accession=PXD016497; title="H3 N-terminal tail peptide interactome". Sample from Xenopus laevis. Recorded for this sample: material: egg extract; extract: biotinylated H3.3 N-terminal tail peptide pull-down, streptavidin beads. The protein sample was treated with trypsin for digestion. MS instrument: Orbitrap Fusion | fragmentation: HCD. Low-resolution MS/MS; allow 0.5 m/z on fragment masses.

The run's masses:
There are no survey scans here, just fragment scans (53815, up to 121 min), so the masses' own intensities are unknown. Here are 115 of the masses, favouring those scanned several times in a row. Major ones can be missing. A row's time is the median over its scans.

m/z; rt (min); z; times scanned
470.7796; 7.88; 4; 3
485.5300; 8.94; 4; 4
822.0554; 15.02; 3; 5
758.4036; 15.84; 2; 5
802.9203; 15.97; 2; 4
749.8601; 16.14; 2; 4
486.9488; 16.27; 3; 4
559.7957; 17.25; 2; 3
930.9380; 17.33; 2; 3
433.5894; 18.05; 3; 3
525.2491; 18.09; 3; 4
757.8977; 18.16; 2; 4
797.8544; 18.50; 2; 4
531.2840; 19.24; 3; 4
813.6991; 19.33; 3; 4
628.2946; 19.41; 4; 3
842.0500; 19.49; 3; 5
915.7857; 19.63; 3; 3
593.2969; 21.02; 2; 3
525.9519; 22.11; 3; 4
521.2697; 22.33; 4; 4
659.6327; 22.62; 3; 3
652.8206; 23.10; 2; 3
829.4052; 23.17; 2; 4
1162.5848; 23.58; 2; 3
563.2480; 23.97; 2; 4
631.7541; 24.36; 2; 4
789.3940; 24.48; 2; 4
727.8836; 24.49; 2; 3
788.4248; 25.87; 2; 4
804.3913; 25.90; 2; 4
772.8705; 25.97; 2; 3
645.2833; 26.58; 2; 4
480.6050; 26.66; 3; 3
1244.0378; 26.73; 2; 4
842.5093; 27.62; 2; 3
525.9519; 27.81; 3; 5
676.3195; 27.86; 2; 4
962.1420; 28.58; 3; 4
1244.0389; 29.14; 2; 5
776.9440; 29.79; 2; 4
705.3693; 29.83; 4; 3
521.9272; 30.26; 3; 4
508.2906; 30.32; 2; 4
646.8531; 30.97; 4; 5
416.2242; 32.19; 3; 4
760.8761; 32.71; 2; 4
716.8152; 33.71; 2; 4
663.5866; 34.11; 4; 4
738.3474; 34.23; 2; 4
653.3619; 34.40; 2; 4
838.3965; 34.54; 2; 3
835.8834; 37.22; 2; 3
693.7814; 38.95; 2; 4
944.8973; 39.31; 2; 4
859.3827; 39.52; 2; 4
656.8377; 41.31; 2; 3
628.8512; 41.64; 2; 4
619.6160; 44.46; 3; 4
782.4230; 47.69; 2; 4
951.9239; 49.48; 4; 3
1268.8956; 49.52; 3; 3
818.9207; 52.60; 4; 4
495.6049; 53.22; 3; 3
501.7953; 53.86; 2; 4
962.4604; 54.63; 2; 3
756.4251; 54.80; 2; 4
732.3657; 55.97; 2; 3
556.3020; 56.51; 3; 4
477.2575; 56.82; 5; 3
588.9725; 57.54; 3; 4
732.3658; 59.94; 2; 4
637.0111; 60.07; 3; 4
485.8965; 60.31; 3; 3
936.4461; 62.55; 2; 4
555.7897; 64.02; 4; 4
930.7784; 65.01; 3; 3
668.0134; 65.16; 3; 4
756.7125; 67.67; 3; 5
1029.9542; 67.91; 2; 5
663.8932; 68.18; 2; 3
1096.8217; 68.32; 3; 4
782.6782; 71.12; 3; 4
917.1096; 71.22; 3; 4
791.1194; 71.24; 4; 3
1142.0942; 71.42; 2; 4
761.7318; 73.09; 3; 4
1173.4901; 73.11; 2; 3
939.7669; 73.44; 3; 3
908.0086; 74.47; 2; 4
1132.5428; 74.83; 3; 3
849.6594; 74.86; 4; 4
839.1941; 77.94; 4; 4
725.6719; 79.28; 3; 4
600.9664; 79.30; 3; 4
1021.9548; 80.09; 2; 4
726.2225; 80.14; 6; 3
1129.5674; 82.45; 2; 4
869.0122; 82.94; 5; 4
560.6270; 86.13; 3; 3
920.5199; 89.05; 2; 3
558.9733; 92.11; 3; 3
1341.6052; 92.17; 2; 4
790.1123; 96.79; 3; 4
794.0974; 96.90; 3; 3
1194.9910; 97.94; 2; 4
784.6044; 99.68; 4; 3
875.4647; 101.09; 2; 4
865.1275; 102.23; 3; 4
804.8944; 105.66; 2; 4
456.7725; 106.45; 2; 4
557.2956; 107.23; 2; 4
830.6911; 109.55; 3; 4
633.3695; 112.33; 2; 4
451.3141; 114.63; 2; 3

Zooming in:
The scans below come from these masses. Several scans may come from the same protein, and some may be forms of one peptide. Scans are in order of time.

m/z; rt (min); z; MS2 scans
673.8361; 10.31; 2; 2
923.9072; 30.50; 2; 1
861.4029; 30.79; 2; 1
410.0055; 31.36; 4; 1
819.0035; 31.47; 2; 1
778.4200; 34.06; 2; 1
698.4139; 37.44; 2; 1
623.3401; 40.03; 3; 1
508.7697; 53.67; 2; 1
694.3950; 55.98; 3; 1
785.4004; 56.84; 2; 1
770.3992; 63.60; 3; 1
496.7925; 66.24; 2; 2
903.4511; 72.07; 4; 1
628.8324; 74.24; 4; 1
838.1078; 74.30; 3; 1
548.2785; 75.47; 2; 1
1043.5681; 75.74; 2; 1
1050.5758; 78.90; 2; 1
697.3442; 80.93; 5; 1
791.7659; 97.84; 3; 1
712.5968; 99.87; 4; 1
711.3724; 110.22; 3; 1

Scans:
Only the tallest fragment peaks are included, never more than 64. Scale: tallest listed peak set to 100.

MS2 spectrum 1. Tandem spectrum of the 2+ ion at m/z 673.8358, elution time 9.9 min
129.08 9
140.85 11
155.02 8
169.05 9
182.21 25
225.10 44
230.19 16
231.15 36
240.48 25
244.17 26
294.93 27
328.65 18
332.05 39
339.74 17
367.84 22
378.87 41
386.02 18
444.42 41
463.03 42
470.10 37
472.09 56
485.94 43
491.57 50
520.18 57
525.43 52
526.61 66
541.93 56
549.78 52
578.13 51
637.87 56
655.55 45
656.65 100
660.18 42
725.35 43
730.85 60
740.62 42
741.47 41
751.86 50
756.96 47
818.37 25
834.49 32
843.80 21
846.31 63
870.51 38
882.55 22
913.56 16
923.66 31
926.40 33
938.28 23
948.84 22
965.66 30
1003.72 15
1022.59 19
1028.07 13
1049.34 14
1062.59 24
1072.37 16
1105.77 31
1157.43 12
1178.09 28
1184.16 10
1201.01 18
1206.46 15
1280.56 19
Best candidate: APAGHRC[+47.9847]AQFLK
Chance of being right: 30%
Source protein: Amino acid transporter (slc1a4.L, A0A1L8G7B1), if the peptide is right
Labelled peaks:
y1-H2O: 129.08
b2: 169.05
y7: 913.56

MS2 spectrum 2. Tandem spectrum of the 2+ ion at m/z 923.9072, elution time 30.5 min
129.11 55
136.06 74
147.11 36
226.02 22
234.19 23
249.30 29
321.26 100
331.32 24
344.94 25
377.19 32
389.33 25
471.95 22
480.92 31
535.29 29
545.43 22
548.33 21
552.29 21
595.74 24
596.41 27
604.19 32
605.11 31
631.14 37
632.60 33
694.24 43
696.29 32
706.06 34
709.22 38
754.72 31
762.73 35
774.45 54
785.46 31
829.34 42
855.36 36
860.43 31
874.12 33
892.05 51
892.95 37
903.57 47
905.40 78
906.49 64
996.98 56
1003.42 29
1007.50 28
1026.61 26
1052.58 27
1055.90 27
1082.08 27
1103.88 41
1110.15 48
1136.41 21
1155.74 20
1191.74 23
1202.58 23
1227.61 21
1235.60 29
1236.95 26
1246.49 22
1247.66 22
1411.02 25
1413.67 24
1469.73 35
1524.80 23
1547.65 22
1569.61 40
Best candidate: unassigned

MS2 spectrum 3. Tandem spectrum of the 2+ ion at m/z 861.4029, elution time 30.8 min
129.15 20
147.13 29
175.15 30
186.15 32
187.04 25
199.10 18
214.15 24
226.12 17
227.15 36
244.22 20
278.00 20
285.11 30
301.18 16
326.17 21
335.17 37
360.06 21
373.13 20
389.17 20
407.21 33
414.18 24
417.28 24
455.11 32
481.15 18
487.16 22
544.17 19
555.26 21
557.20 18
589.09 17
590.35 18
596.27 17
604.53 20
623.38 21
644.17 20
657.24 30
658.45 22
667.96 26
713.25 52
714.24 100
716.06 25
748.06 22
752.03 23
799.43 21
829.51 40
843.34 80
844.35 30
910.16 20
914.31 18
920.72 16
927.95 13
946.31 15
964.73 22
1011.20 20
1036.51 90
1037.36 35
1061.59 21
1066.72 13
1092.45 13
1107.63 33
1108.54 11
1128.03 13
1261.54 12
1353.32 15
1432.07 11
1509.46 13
Best candidate: NVAENSAPALSDYNEK
Chance of being right: 80%
Source protein: Occludin (ocln, Q9PUN1), if the peptide is right
Labelled peaks:
y1-H2O: 129.15
y1: 147.13
a2: 186.15
b2: 214.15
b3: 285.11
y3-NH3: 373.13
b4: 414.18
y9: 1036.51
y9 iso1: 1037.36
y10: 1107.63
y10 iso1: 1108.54

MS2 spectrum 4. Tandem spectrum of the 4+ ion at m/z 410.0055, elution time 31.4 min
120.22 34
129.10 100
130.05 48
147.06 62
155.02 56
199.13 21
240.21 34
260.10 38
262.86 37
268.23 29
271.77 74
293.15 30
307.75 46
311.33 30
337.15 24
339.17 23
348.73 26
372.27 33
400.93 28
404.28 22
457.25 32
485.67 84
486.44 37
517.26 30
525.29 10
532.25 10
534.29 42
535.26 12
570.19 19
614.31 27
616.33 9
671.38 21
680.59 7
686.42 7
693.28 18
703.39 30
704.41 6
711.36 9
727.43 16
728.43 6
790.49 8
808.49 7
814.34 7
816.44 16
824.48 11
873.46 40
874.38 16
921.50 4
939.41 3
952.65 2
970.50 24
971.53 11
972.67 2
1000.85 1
Best candidate: LKQSLPPGLSVKELK
Chance of being right: 99%
Source protein: Large ribosomal subunit protein eL38 (rpl38.L, Q66KV2)
Labelled peaks:
y1-H2O: 129.10
y1: 147.06
y2: 260.10
b4: 457.25
y9++: 485.67
y4: 517.26
y10-H2O++: 525.29
y10++: 534.29
b5: 570.19
y5: 616.33
y6-NH3: 686.42
y6: 703.39
y6 iso1: 704.41
y7: 816.44
y8: 873.46
y8 iso1: 874.38
y9-H2O: 952.65
y9: 970.50
y9 iso1: 971.53

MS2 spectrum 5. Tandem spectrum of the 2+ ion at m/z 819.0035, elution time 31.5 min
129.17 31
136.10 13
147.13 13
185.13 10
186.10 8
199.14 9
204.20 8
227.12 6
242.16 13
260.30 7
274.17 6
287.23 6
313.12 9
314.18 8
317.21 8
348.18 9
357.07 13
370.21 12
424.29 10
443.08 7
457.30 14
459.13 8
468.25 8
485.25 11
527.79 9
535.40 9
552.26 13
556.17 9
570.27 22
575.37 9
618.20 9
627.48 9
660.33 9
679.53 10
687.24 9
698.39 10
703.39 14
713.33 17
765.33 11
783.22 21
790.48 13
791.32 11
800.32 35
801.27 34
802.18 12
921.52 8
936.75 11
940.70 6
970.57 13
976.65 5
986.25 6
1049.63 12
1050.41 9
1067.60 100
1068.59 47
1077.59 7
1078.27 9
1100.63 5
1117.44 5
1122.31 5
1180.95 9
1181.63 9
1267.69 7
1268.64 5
The same neutral mass as scan 4, in a different charge state and at about the same time. Recurring here: scan 4's b4, b5, y1, y2, y6 and y9.
Best candidate: LKQSLPPGLSVKELK
Chance of being right: 99%
Source protein: Large ribosomal subunit protein eL38 (rpl38.L, Q66KV2)
Labelled peaks:
y1-H2O: 129.17
y1: 147.13
b2: 242.16
y2: 260.30
b3: 370.21
b4: 457.30
b5-H2O: 552.26
b5: 570.27
y13++: 698.39
y6: 703.39
y9: 970.57
y10-H2O: 1049.63
y10: 1067.60
y10 iso1: 1068.59
y12: 1267.69
y12 iso1: 1268.64

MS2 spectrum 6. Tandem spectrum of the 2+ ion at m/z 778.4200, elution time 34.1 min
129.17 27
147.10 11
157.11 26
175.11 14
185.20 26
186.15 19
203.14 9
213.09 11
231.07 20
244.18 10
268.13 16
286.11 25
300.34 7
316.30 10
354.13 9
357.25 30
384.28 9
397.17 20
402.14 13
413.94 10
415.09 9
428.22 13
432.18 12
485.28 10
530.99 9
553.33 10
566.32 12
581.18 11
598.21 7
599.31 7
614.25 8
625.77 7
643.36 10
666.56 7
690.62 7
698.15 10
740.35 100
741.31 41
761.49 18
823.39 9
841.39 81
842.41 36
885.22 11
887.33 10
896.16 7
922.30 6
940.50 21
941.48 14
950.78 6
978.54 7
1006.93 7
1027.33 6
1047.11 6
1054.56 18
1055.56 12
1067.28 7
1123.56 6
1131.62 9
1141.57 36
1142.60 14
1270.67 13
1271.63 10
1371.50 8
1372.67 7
Best candidate: ALTESNVTPGGTAPIK
Chance of being right: 99%
Source protein: Transmembrane protein 214-B (tmem214-b, A1L2I9)
Labelled peaks:
y1: 147.10
a2: 157.11
b2: 185.20
b3-H2O: 268.13
b3: 286.11
y3: 357.25
b4-H2O: 397.17
y4: 428.22
b6-H2O: 598.21
b6-NH3: 599.31
y7: 643.36
b7-NH3: 698.15
y8: 740.35
y8 iso1: 741.31
y9-H2O: 823.39
y9: 841.39
y9 iso1: 842.41
y10: 940.50
y10 iso1: 941.48
b11: 1027.33
y11: 1054.56
y11 iso1: 1055.56
y12-H2O: 1123.56
y12: 1141.57
y12 iso1: 1142.60
y13: 1270.67
y13 iso1: 1271.63

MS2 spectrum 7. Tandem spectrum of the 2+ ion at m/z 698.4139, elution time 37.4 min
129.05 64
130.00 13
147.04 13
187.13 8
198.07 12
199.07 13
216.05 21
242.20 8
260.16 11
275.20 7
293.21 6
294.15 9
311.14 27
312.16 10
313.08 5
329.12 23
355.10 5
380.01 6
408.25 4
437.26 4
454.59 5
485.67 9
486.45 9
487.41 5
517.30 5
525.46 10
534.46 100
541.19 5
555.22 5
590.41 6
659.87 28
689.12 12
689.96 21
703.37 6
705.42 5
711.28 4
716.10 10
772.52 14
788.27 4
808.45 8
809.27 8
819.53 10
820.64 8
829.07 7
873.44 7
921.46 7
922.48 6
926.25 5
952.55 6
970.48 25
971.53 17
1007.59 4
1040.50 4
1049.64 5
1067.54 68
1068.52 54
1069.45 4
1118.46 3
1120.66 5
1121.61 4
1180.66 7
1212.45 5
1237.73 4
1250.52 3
Against scan 5, the neutral mass is about 241.18 Da lighter. Recurring here: scan 5's y1, y2, y6, y9 and y10. Moved by the same mass: that scan's b4 to 216.05 (b2 here), b5 to 329.12 (b3 here).
Best candidate: QSLPPGLSVKELK
Chance of being right: 98%
Source protein: Large ribosomal subunit protein eL38 (rpl38.L, Q66KV2)
Labelled peaks:
y1-H2O: 129.05
y1: 147.04
b2-H2O: 198.07
b2-NH3: 199.07
b2: 216.05
y2-H2O: 242.20
y2: 260.16
b3-H2O: 311.14
b3: 329.12
b4-H2O: 408.25
y8++: 437.26
y9++: 485.67
y4: 517.30
y10-H2O++: 525.46
y10++: 534.46
p-H2O++: 689.12
y6: 703.37
y8: 873.44
y9-H2O: 952.55
y9: 970.48
y9 iso1: 971.53
b10: 1007.59
y10-H2O: 1049.64
y10: 1067.54
y10 iso1: 1068.52
b11-H2O: 1118.46
y11: 1180.66

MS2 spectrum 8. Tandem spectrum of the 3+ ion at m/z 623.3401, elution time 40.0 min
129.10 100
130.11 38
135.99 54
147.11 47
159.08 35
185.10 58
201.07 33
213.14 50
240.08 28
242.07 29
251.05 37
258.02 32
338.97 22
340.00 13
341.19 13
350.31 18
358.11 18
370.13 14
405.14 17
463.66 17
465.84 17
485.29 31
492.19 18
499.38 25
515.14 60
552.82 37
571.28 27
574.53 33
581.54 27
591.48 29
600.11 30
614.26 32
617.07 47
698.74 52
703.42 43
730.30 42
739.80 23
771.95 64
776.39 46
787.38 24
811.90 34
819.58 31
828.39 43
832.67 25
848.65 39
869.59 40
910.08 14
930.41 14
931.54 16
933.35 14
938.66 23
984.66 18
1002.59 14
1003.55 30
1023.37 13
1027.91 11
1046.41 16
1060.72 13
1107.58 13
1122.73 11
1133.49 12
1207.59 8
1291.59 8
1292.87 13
Best candidate: IVLHNTMESLLQRGEK
Chance of being right: 99%
Source protein: Synaptobrevin homolog YKT6-B (ykt6-b, Q32N70)
Labelled peaks:
y1-H2O: 129.10
y1: 147.11
a2: 185.10
b2: 213.14
b7++: 405.14
y8++: 465.84
y13+++: 515.14
y14+++: 552.82
y5: 617.07
y12++: 703.42
y6: 730.30
y13++: 771.95
y14++: 828.39
y8: 930.41
y11: 1291.59

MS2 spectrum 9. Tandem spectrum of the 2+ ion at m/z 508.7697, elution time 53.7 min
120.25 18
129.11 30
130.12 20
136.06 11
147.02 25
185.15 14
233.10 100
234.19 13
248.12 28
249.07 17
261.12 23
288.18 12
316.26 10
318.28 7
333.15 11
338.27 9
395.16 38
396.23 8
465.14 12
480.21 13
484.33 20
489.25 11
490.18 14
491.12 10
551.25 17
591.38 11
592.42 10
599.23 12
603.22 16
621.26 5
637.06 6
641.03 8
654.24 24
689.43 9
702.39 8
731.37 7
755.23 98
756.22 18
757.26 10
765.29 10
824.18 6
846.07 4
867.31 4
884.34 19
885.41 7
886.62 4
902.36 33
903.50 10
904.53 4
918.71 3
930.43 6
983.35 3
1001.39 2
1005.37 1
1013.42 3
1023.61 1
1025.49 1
Best candidate: IFTCGVFTK at M+1
Chance of being right: 99%
Source protein: Peroxiredoxin-6 (prdx6.S, Q7SYQ4)
Labelled peaks:
y1-H2O: 129.11
y1: 147.02
a2: 233.10
y2: 248.12
b2: 261.12
y3: 395.16
y3 iso1: 396.23
b4: 465.14
y5: 551.25
b6-H2O: 603.22
b6: 621.26
y6: 654.24
y7: 755.23
y7 iso1: 756.22
y8-H2O: 884.34
y8: 902.36
y8 iso1: 903.50

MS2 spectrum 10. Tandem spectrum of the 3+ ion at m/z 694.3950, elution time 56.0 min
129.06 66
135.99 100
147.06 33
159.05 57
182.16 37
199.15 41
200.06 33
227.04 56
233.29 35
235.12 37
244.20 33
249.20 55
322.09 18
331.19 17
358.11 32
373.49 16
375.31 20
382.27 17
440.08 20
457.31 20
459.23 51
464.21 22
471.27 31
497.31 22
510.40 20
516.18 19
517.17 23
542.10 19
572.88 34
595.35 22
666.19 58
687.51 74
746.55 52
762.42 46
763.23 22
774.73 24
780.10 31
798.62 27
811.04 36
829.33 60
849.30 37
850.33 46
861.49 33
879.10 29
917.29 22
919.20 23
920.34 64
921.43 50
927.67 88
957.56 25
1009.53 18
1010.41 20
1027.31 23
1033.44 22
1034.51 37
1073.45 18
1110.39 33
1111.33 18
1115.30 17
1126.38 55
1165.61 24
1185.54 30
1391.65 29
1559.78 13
Best candidate: QVPVVTGSKDLQNVNITLR
Chance of being right: 90%
Source protein: Prohibitin (phb1.L, Q7ZYF7)
Labelled peaks:
b10-H2O++: 497.31
y14++: 780.10
y7 or y15++: 829.33
y16++: 879.10
y17++: 927.67
y8: 957.56
y10: 1185.54

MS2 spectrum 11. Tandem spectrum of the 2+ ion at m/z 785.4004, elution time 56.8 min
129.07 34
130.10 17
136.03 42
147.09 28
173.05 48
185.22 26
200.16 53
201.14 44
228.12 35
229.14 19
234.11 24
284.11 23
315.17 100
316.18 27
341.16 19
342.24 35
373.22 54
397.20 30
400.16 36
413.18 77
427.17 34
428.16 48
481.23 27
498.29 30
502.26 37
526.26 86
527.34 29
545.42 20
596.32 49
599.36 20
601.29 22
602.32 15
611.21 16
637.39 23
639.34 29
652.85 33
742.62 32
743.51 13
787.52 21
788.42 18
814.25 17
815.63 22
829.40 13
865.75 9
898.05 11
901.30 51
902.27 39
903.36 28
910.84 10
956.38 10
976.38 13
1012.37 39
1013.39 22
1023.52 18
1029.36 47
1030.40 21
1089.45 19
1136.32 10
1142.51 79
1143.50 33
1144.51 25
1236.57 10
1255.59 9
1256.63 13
Best candidate: SLNILQSTNMAYSK
Chance of being right: 99%
Source protein: Activator 1 subunit 5 (rfc5.S, Q6GQ59)
Labelled peaks:
y1-H2O: 129.07
imm(Y): 136.03
y1: 147.09
a2: 173.05
y2: 234.11
b3: 315.17
y3: 397.20
b4: 428.16
y5: 599.36
y7: 814.25
a8: 829.40
y8: 901.30
y9: 1029.36
y9 iso1: 1030.40
y10: 1142.51
y10 iso1: 1143.50
y11: 1255.59

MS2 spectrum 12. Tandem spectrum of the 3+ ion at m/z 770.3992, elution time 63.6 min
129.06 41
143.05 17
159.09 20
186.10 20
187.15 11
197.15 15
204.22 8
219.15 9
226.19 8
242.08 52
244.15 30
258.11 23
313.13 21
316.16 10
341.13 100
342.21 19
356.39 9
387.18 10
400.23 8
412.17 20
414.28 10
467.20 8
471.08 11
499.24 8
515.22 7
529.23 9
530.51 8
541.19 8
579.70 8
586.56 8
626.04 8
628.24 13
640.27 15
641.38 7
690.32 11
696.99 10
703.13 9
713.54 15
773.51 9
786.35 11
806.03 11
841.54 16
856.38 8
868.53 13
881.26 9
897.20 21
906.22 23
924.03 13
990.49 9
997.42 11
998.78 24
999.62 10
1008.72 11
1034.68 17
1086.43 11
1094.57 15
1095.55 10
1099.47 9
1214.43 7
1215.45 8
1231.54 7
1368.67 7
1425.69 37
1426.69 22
Best candidate: AAVAWEAGKPLSMEEVEVAPPK
Chance of being right: 99%
Source protein: S-(hydroxymethyl)glutathione dehydrogenase (adh5.L, Q4V813)
Labelled peaks:
y1-H2O: 129.06
b2: 143.05
imm(W): 159.09
y2-H2O: 226.19
b3: 242.08
y2: 244.15
b4: 313.13
y3: 341.13
y4: 412.17
b5: 499.24
b6: 628.24
y6: 640.27
y6 iso1: 641.38
y13++: 713.54
b15++: 786.35
y15++: 806.03
y16++: 841.54
a9: 856.38
y8: 868.53
y17++: 906.22
y9: 997.42
y19++: 1034.68
b11: 1094.57
b11 iso1: 1095.55
y11: 1215.45
y13: 1425.69
y13 iso1: 1426.69

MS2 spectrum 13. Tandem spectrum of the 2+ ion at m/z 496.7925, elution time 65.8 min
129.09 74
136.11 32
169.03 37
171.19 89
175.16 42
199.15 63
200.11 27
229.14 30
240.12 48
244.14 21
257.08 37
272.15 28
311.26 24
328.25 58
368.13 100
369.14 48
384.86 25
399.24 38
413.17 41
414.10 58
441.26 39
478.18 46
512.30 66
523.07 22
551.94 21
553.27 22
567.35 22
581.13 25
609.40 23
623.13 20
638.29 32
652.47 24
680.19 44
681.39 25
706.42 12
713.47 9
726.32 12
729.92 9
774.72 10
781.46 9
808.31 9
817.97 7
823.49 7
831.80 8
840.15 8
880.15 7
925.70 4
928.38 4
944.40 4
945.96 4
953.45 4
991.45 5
Best candidate: KQKAPAGHR
Chance of being right: 70%
Source protein: Amino acid transporter (slc1a4.L, A0A1L8G7B1), if the peptide is right
Labelled peaks:
y1: 175.16
a2: 229.14
b2-NH3: 240.12
b2: 257.08
b5: 553.27
b7: 681.39

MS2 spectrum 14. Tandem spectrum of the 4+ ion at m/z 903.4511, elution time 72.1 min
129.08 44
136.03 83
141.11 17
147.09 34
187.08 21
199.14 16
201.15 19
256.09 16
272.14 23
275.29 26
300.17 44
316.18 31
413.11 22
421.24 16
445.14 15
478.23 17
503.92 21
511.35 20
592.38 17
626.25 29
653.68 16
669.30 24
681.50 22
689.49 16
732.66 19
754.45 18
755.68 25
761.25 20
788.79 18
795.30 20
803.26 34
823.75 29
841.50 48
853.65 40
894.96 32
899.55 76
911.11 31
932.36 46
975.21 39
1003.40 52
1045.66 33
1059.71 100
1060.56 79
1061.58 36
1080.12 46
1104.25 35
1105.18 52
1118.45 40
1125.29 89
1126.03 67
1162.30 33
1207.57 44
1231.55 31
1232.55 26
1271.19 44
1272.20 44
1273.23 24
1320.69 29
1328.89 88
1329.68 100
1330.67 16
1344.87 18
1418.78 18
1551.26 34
Best candidate: LWLFGYDEQRRPLTVENMYEDISQDHVKK at M+1
Chance of being right: 98%
Source protein: a variant or close relative of Ubiquitin-like-conjugating enzyme ATG3 (atg3.L, A0A8J1M8M3)
Labelled peaks:
y1-H2O: 129.08
imm(Y): 136.03
y1: 147.09
y4++: 256.09
a2: 272.14
y2: 275.29
b2: 300.17
b3: 413.11
y7++: 421.24
y8++: 478.23
y4: 511.35
y5: 626.25
y11++: 681.50
y6: 754.45
y7: 841.50
b17++: 1059.71
y27+++: 1104.25
b18++: 1125.29
b20++: 1271.19
b21++: 1328.89

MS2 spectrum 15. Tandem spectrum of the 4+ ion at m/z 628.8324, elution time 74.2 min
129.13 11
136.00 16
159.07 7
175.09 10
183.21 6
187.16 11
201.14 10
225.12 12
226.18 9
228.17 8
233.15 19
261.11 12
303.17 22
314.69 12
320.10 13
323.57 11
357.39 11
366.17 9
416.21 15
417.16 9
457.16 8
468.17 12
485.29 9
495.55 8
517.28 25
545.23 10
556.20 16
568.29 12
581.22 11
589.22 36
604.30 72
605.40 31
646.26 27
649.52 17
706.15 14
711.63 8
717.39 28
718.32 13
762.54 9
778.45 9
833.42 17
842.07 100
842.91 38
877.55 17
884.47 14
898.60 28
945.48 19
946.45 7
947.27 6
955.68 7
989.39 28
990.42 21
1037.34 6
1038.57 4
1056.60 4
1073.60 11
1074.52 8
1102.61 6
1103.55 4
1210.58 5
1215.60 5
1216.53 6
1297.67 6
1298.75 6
Best candidate: YRPQTLDDLISHQDILSTIQR
Chance of being right: 99%
Source protein: a variant or close relative of Activator 1 subunit 5 (rfc5.S, Q6GQ59)
Labelled peaks:
imm(Y): 136.00
y1: 175.09
y2: 303.17
b2: 320.10
b5++: 323.57
y3: 416.21
y4: 517.28
b4: 545.23
y5: 604.30
y5 iso1: 605.40
b5: 646.26
y11++: 649.52
y12++: 706.15
y6: 717.39
y6 iso1: 718.32
y13++: 762.54
b14++: 842.07
y15++: 877.55
b15++: 898.60
y8: 945.48
y8 iso1: 946.45
b8: 989.39
b8 iso1: 990.42
y9-NH3: 1056.60
y9: 1073.60
b9: 1102.61
b9 iso1: 1103.55
y10: 1210.58
b10: 1215.60
y11: 1297.67

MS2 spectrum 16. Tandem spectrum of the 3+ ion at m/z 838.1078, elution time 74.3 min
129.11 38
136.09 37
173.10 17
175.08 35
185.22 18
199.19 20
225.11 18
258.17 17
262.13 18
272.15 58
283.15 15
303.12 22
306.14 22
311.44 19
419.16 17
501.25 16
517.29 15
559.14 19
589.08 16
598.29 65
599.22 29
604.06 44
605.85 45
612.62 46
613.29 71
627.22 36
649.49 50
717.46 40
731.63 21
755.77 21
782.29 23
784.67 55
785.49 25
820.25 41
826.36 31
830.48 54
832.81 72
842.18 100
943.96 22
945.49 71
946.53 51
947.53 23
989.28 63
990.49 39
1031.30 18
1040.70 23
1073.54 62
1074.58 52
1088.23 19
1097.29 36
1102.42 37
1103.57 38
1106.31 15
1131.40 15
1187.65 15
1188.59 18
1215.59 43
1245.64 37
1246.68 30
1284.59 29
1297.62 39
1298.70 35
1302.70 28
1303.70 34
The same neutral mass as scan 15, at another charge and at about the same time. Shared peaks include scan 15's y1, y2, y4, y6, y8, y9, y11 and y11++.
Best candidate: YRPQTLDDLISHQDILSTIQR
Chance of being right: 99%
Source protein: a variant or close relative of Activator 1 subunit 5 (rfc5.S, Q6GQ59)
Labelled peaks:
imm(Y): 136.09
y1: 175.08
y2: 303.12
y4: 517.29
y10++: 605.85
y11++: 649.49
y6: 717.46
b13++: 784.67
y14++: 820.25
y7: 830.48
b14++: 842.18
y8: 945.49
y8 iso1: 946.53
y9: 1073.54
y9 iso1: 1074.58
y19-H2O++: 1088.23
y19++: 1097.29
b9: 1102.42
b10: 1215.59
b11-H2O: 1284.59
y11: 1297.62
y11 iso1: 1298.70
b11: 1302.70

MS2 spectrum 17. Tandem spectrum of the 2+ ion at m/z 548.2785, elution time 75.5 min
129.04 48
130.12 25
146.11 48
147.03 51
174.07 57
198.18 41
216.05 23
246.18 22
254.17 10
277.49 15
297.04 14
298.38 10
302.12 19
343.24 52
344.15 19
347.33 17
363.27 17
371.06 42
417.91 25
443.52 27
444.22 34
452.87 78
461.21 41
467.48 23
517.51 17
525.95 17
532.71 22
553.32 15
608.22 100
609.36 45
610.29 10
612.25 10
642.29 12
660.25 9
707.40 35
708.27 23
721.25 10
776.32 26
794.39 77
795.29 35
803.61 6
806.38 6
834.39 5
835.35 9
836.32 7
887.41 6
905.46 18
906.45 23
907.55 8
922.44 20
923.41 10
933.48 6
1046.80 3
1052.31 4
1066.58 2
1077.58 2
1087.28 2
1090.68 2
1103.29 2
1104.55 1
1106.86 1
Best candidate: [+42.0106]-MQSVFNTVK
Chance of being right: 99%
Source protein: Ubiquitin-like-conjugating enzyme ATG3 (atg3.L, A0A8J1M8M3)
Labelled peaks:
y1-H2O: 129.04
a1: 146.11
y1: 147.03
b1: 174.07
y2: 246.18
b2: 302.12
y3: 347.33
b3-H2O: 371.06
y4-NH3: 444.22
y4: 461.21
y5: 608.22
y5 iso1: 609.36
y6: 707.40
a6: 721.25
y7-H2O: 776.32
y7: 794.39
y7 iso1: 795.29
y8-NH3: 905.46
y8: 922.44
y8 iso1: 923.41

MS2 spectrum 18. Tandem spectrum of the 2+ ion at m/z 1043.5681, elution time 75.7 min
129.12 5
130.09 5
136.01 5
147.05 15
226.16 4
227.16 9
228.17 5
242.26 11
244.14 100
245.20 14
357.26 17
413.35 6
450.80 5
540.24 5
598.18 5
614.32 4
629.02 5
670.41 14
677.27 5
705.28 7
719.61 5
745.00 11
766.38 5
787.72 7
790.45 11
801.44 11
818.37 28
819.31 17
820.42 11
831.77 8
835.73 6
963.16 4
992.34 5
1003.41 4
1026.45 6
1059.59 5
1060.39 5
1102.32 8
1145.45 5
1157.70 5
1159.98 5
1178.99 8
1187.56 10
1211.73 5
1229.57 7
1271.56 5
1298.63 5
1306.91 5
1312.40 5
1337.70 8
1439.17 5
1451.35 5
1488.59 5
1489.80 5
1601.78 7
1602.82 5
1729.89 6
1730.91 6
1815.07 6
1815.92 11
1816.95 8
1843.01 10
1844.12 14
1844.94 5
Best candidate: ARNVTYLPSGQSTLLQLPQ
Chance of being right: 99%
Source protein: Prohibitin (phb1.L, Q7ZYF7)
Labelled peaks:
y1-H2O: 129.12
y1-NH3: 130.09
imm(Y): 136.01
y1: 147.05
y2-H2O: 226.16
y2-NH3: 227.16
b2: 228.17
y2: 244.14
y3: 357.26
a4: 413.35
a6: 677.27
b6: 705.28
b14++: 745.00
a7: 790.45
b7-NH3: 801.44
b7: 818.37
b7 iso1: 819.31
b10: 1059.59
b11: 1187.56
b15: 1601.78
b15 iso1: 1602.82
b16: 1729.89
b16 iso1: 1730.91
a17: 1815.07
b17: 1843.01

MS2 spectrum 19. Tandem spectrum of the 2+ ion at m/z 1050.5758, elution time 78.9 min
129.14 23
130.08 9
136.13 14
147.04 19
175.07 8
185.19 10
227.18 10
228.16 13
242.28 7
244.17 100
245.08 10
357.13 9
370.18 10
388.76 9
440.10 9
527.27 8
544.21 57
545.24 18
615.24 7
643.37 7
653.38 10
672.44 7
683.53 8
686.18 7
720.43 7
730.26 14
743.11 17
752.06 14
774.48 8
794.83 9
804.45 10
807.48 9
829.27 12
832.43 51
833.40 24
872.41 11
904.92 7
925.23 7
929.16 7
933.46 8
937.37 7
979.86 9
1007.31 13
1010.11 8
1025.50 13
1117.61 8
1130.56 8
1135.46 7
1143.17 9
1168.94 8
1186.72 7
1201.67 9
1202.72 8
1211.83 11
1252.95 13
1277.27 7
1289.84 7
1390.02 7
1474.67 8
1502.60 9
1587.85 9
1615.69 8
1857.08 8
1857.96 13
Best candidate: ARNITYLPSGQSTLLQLPQ
Chance of being right: 99%
Source protein: a variant or close relative of Prohibitin (phb1.L, Q7ZYF7)
Labelled peaks:
y1-H2O: 129.14
imm(Y): 136.13
y1: 147.04
y2-NH3: 227.18
b2: 228.16
y2: 244.17
y3: 357.13
b14++: 752.06
a7: 804.45
b7: 832.43
b7 iso1: 833.40
b16++: 872.41
b17++: 929.16
b11: 1201.67
b11 iso1: 1202.72
a14: 1474.67
b14: 1502.60
a15: 1587.85
b15: 1615.69
b17: 1857.08

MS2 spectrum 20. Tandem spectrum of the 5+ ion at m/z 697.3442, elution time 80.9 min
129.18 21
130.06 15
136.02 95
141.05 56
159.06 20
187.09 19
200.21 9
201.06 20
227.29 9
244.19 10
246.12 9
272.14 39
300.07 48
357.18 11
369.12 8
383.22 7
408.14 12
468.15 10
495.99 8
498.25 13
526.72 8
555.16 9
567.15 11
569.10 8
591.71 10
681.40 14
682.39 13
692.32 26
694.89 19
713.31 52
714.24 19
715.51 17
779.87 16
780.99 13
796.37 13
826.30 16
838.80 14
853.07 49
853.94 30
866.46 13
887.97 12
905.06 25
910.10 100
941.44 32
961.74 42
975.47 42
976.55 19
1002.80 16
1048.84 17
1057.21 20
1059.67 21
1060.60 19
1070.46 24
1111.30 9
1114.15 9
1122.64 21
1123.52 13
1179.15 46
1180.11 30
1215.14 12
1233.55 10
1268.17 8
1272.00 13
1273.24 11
Best candidate: LWLFGYDEQRRPLTVENMYEDISQDHVK at M+1
Chance of being right: 98%
Source protein: a variant or close relative of Ubiquitin-like-conjugating enzyme ATG3 (atg3.L, A0A8J1M8M3)
Labelled peaks:
imm(Y): 136.02
imm(W): 159.06
y2: 246.12
a2: 272.14
b2: 300.07
y6++: 357.18
y3: 383.22
y4: 498.25
y9-H2O++: 526.72
y6: 713.31
y6 iso1: 714.24
y7: 826.30
y8: 941.44
b16++: 1002.80
b17++: 1059.67
y9: 1070.46
y10: 1233.55

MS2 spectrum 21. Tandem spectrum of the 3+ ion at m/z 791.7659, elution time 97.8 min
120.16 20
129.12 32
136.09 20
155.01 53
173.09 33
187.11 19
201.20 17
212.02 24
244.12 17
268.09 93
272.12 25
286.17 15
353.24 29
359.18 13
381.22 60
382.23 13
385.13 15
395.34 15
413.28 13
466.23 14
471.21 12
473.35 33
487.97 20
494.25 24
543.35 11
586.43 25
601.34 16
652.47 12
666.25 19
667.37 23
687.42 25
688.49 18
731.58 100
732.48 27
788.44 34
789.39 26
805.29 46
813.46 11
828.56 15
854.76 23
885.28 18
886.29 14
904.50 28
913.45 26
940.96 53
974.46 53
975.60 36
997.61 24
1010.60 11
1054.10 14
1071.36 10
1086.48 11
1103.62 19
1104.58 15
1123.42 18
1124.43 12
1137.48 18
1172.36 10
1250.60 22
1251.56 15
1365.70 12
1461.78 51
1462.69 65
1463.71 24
Best candidate: PGILLGDVFPNFEADTTIGRIK
Chance of being right: 99%
Source protein: Peroxiredoxin-6 (prdx6.S, Q7SYQ4)
Labelled peaks:
imm(F): 120.16
y1-H2O: 129.12
b2: 155.01
b3: 268.09
a4: 353.24
b4: 381.22
b4 iso1: 382.23
y4: 473.35
y9++ or y13+++: 487.97
b5: 494.25
y5: 586.43
b7: 666.25
y6: 687.42
y13++: 731.58
y7: 788.44
y14++: 805.29
y15++: 854.76
y17++: 940.96
y9: 974.46
y9 iso1: 975.60
y10: 1103.62
y10 iso1: 1104.58
y11: 1250.60
y11 iso1: 1251.56
y13: 1461.78

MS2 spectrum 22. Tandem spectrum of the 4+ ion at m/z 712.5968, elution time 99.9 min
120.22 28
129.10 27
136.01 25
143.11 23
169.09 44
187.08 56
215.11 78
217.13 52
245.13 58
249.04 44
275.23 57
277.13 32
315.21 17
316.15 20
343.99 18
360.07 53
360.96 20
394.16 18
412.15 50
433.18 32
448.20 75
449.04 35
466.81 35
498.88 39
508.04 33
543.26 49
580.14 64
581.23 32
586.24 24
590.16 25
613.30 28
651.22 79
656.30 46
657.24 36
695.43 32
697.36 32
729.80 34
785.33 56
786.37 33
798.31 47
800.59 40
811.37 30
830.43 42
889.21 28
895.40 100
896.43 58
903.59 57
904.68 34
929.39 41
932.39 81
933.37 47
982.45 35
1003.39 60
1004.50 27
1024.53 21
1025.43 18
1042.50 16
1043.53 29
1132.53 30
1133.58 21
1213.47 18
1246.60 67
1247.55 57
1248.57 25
Best candidate: VDEFVTHTLPFDSINEAFELMHAGK
Chance of being right: 99%
Source protein: S-(hydroxymethyl)glutathione dehydrogenase (adh5.L, Q4V813)
Labelled peaks:
imm(F): 120.22
y1-H2O: 129.10
a2: 187.08
b2: 215.11
y3: 275.23
a3: 316.15
b3: 343.99
y4-H2O: 394.16
y4: 412.15
y8++: 466.81
y5: 543.26
b5: 590.16
y6: 656.30
y7: 785.33
y7 iso1: 786.37
y16++: 903.59
b8: 929.39
y8: 932.39
y8 iso1: 933.37
y9: 1003.39
y9 iso1: 1004.50
b9-H2O: 1024.53
b9: 1042.50
y10: 1132.53
y10 iso1: 1133.58
y11: 1246.60
y11 iso1: 1247.55

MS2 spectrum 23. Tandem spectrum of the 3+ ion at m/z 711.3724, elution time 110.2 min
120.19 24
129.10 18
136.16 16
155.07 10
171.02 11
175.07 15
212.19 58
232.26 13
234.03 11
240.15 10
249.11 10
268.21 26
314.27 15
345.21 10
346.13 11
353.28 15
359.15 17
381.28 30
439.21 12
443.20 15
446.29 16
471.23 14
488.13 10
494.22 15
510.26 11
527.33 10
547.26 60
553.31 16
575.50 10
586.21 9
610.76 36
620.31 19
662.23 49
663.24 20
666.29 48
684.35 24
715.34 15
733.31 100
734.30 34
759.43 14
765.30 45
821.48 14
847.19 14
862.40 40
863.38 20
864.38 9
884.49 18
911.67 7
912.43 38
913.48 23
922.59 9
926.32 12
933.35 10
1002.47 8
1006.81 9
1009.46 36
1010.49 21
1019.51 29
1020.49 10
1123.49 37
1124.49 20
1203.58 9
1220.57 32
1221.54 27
Relative to scan 21, the neutral mass is about 241.18 Da lighter. Shared peaks include that scan's b2, b3, b4, b5 and b7. Shifted by that mass: scan 21's y5 to 345.21 (y3 here), y6 to 446.29 (y4 here), y7 to 547.26 (y5 here), y9 to 733.31 (y7 here), y10 to 862.40 (y8 here).
Best candidate: PGILLGDVFPNFEADTTIGR
Chance of being right: 99%
Source protein: Peroxiredoxin-6 (prdx6.S, Q7SYQ4)
Labelled peaks:
b2: 155.07
y1: 175.07
a3: 240.15
b3: 268.21
y3: 345.21
b4: 381.28
y4: 446.29
b5: 494.22
y5: 547.26
b11-H2O++ or y10-H2O++: 553.31
y11++: 610.76
y6: 662.23
y6 iso1: 663.24
b7: 666.29
y12++: 684.35
y7-H2O: 715.34
y7: 733.31
y7 iso1: 734.30
b8: 765.30
y8: 862.40
y8 iso1: 863.38
a9: 884.49
b9: 912.43
b9 iso1: 913.48
y9: 1009.46
y9 iso1: 1010.49
y10: 1123.49
y10 iso1: 1124.49
y11: 1220.57
y11 iso1: 1221.54

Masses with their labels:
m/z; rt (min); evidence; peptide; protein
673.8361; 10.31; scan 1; APAGHRC[+47.9847]AQFLK (only a guess); slc1a4.L, if the peptide is right
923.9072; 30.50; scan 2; not assigned; -
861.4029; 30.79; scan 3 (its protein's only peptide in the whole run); NVAENSAPALSDYNEK (uncertain); ocln, if the peptide is right (rests on one peptide)
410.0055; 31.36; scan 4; LKQSLPPGLSVKELK; rpl38.L
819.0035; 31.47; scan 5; LKQSLPPGLSVKELK; rpl38.L
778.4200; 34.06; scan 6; ALTESNVTPGGTAPIK; tmem214-b
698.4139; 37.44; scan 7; QSLPPGLSVKELK; rpl38.L
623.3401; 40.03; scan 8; IVLHNTMESLLQRGEK; ykt6-b
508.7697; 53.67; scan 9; IFTCGVFTK at M+1; prdx6.S
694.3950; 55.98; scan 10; QVPVVTGSKDLQNVNITLR; phb1.L
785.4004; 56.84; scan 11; SLNILQSTNMAYSK; rfc5.S
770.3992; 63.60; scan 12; AAVAWEAGKPLSMEEVEVAPPK; adh5.L
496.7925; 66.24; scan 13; KQKAPAGHR (uncertain); slc1a4.L, if the peptide is right
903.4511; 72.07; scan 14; LWLFGYDEQRRPLTVENMYEDISQDHVKK at M+1; a variant or close relative of atg3.L
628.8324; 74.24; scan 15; YRPQTLDDLISHQDILSTIQR; a variant or close relative of rfc5.S
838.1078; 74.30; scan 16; YRPQTLDDLISHQDILSTIQR; a variant or close relative of rfc5.S
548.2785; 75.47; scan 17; [+42.0106]-MQSVFNTVK; atg3.L
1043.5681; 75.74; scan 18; ARNVTYLPSGQSTLLQLPQ; phb1.L
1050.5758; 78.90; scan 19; ARNITYLPSGQSTLLQLPQ; a variant or close relative of phb1.L
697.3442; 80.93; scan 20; LWLFGYDEQRRPLTVENMYEDISQDHVK at M+1; a variant or close relative of atg3.L
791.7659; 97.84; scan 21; PGILLGDVFPNFEADTTIGRIK; prdx6.S
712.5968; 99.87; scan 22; VDEFVTHTLPFDSINEAFELMHAGK; adh5.L
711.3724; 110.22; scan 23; PGILLGDVFPNFEADTTIGR; prdx6.S

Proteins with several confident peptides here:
- Scans 4, 5 and 7: 2 peptides of Large ribosomal subunit protein eL38 (rpl38.L, Q66KV2). These scans cover residues 56-70 of its 70 residues.
- Scans 9, 21 and 23: 3 peptides of Peroxiredoxin-6 (prdx6.S, Q7SYQ4). These scans cover residues 2-23 and 200-208 of its 224 residues.
- Scans 10, 18 and 19: 3 peptides of Prohibitin (phb1.L, Q7ZYF7) or of its close relatives.
- Scans 11, 15 and 16: 2 peptides of Activator 1 subunit 5 (rfc5.S, Q6GQ59) or of its close relatives.
- Scans 12 and 22: 2 peptides of S-(hydroxymethyl)glutathione dehydrogenase (adh5.L, Q4V813). These scans cover residues 12-33 and 344-368 of its 376 residues.
- Scans 14, 17 and 20: 3 peptides of Ubiquitin-like-conjugating enzyme ATG3 (atg3.L, A0A8J1M8M3) or of its close relatives.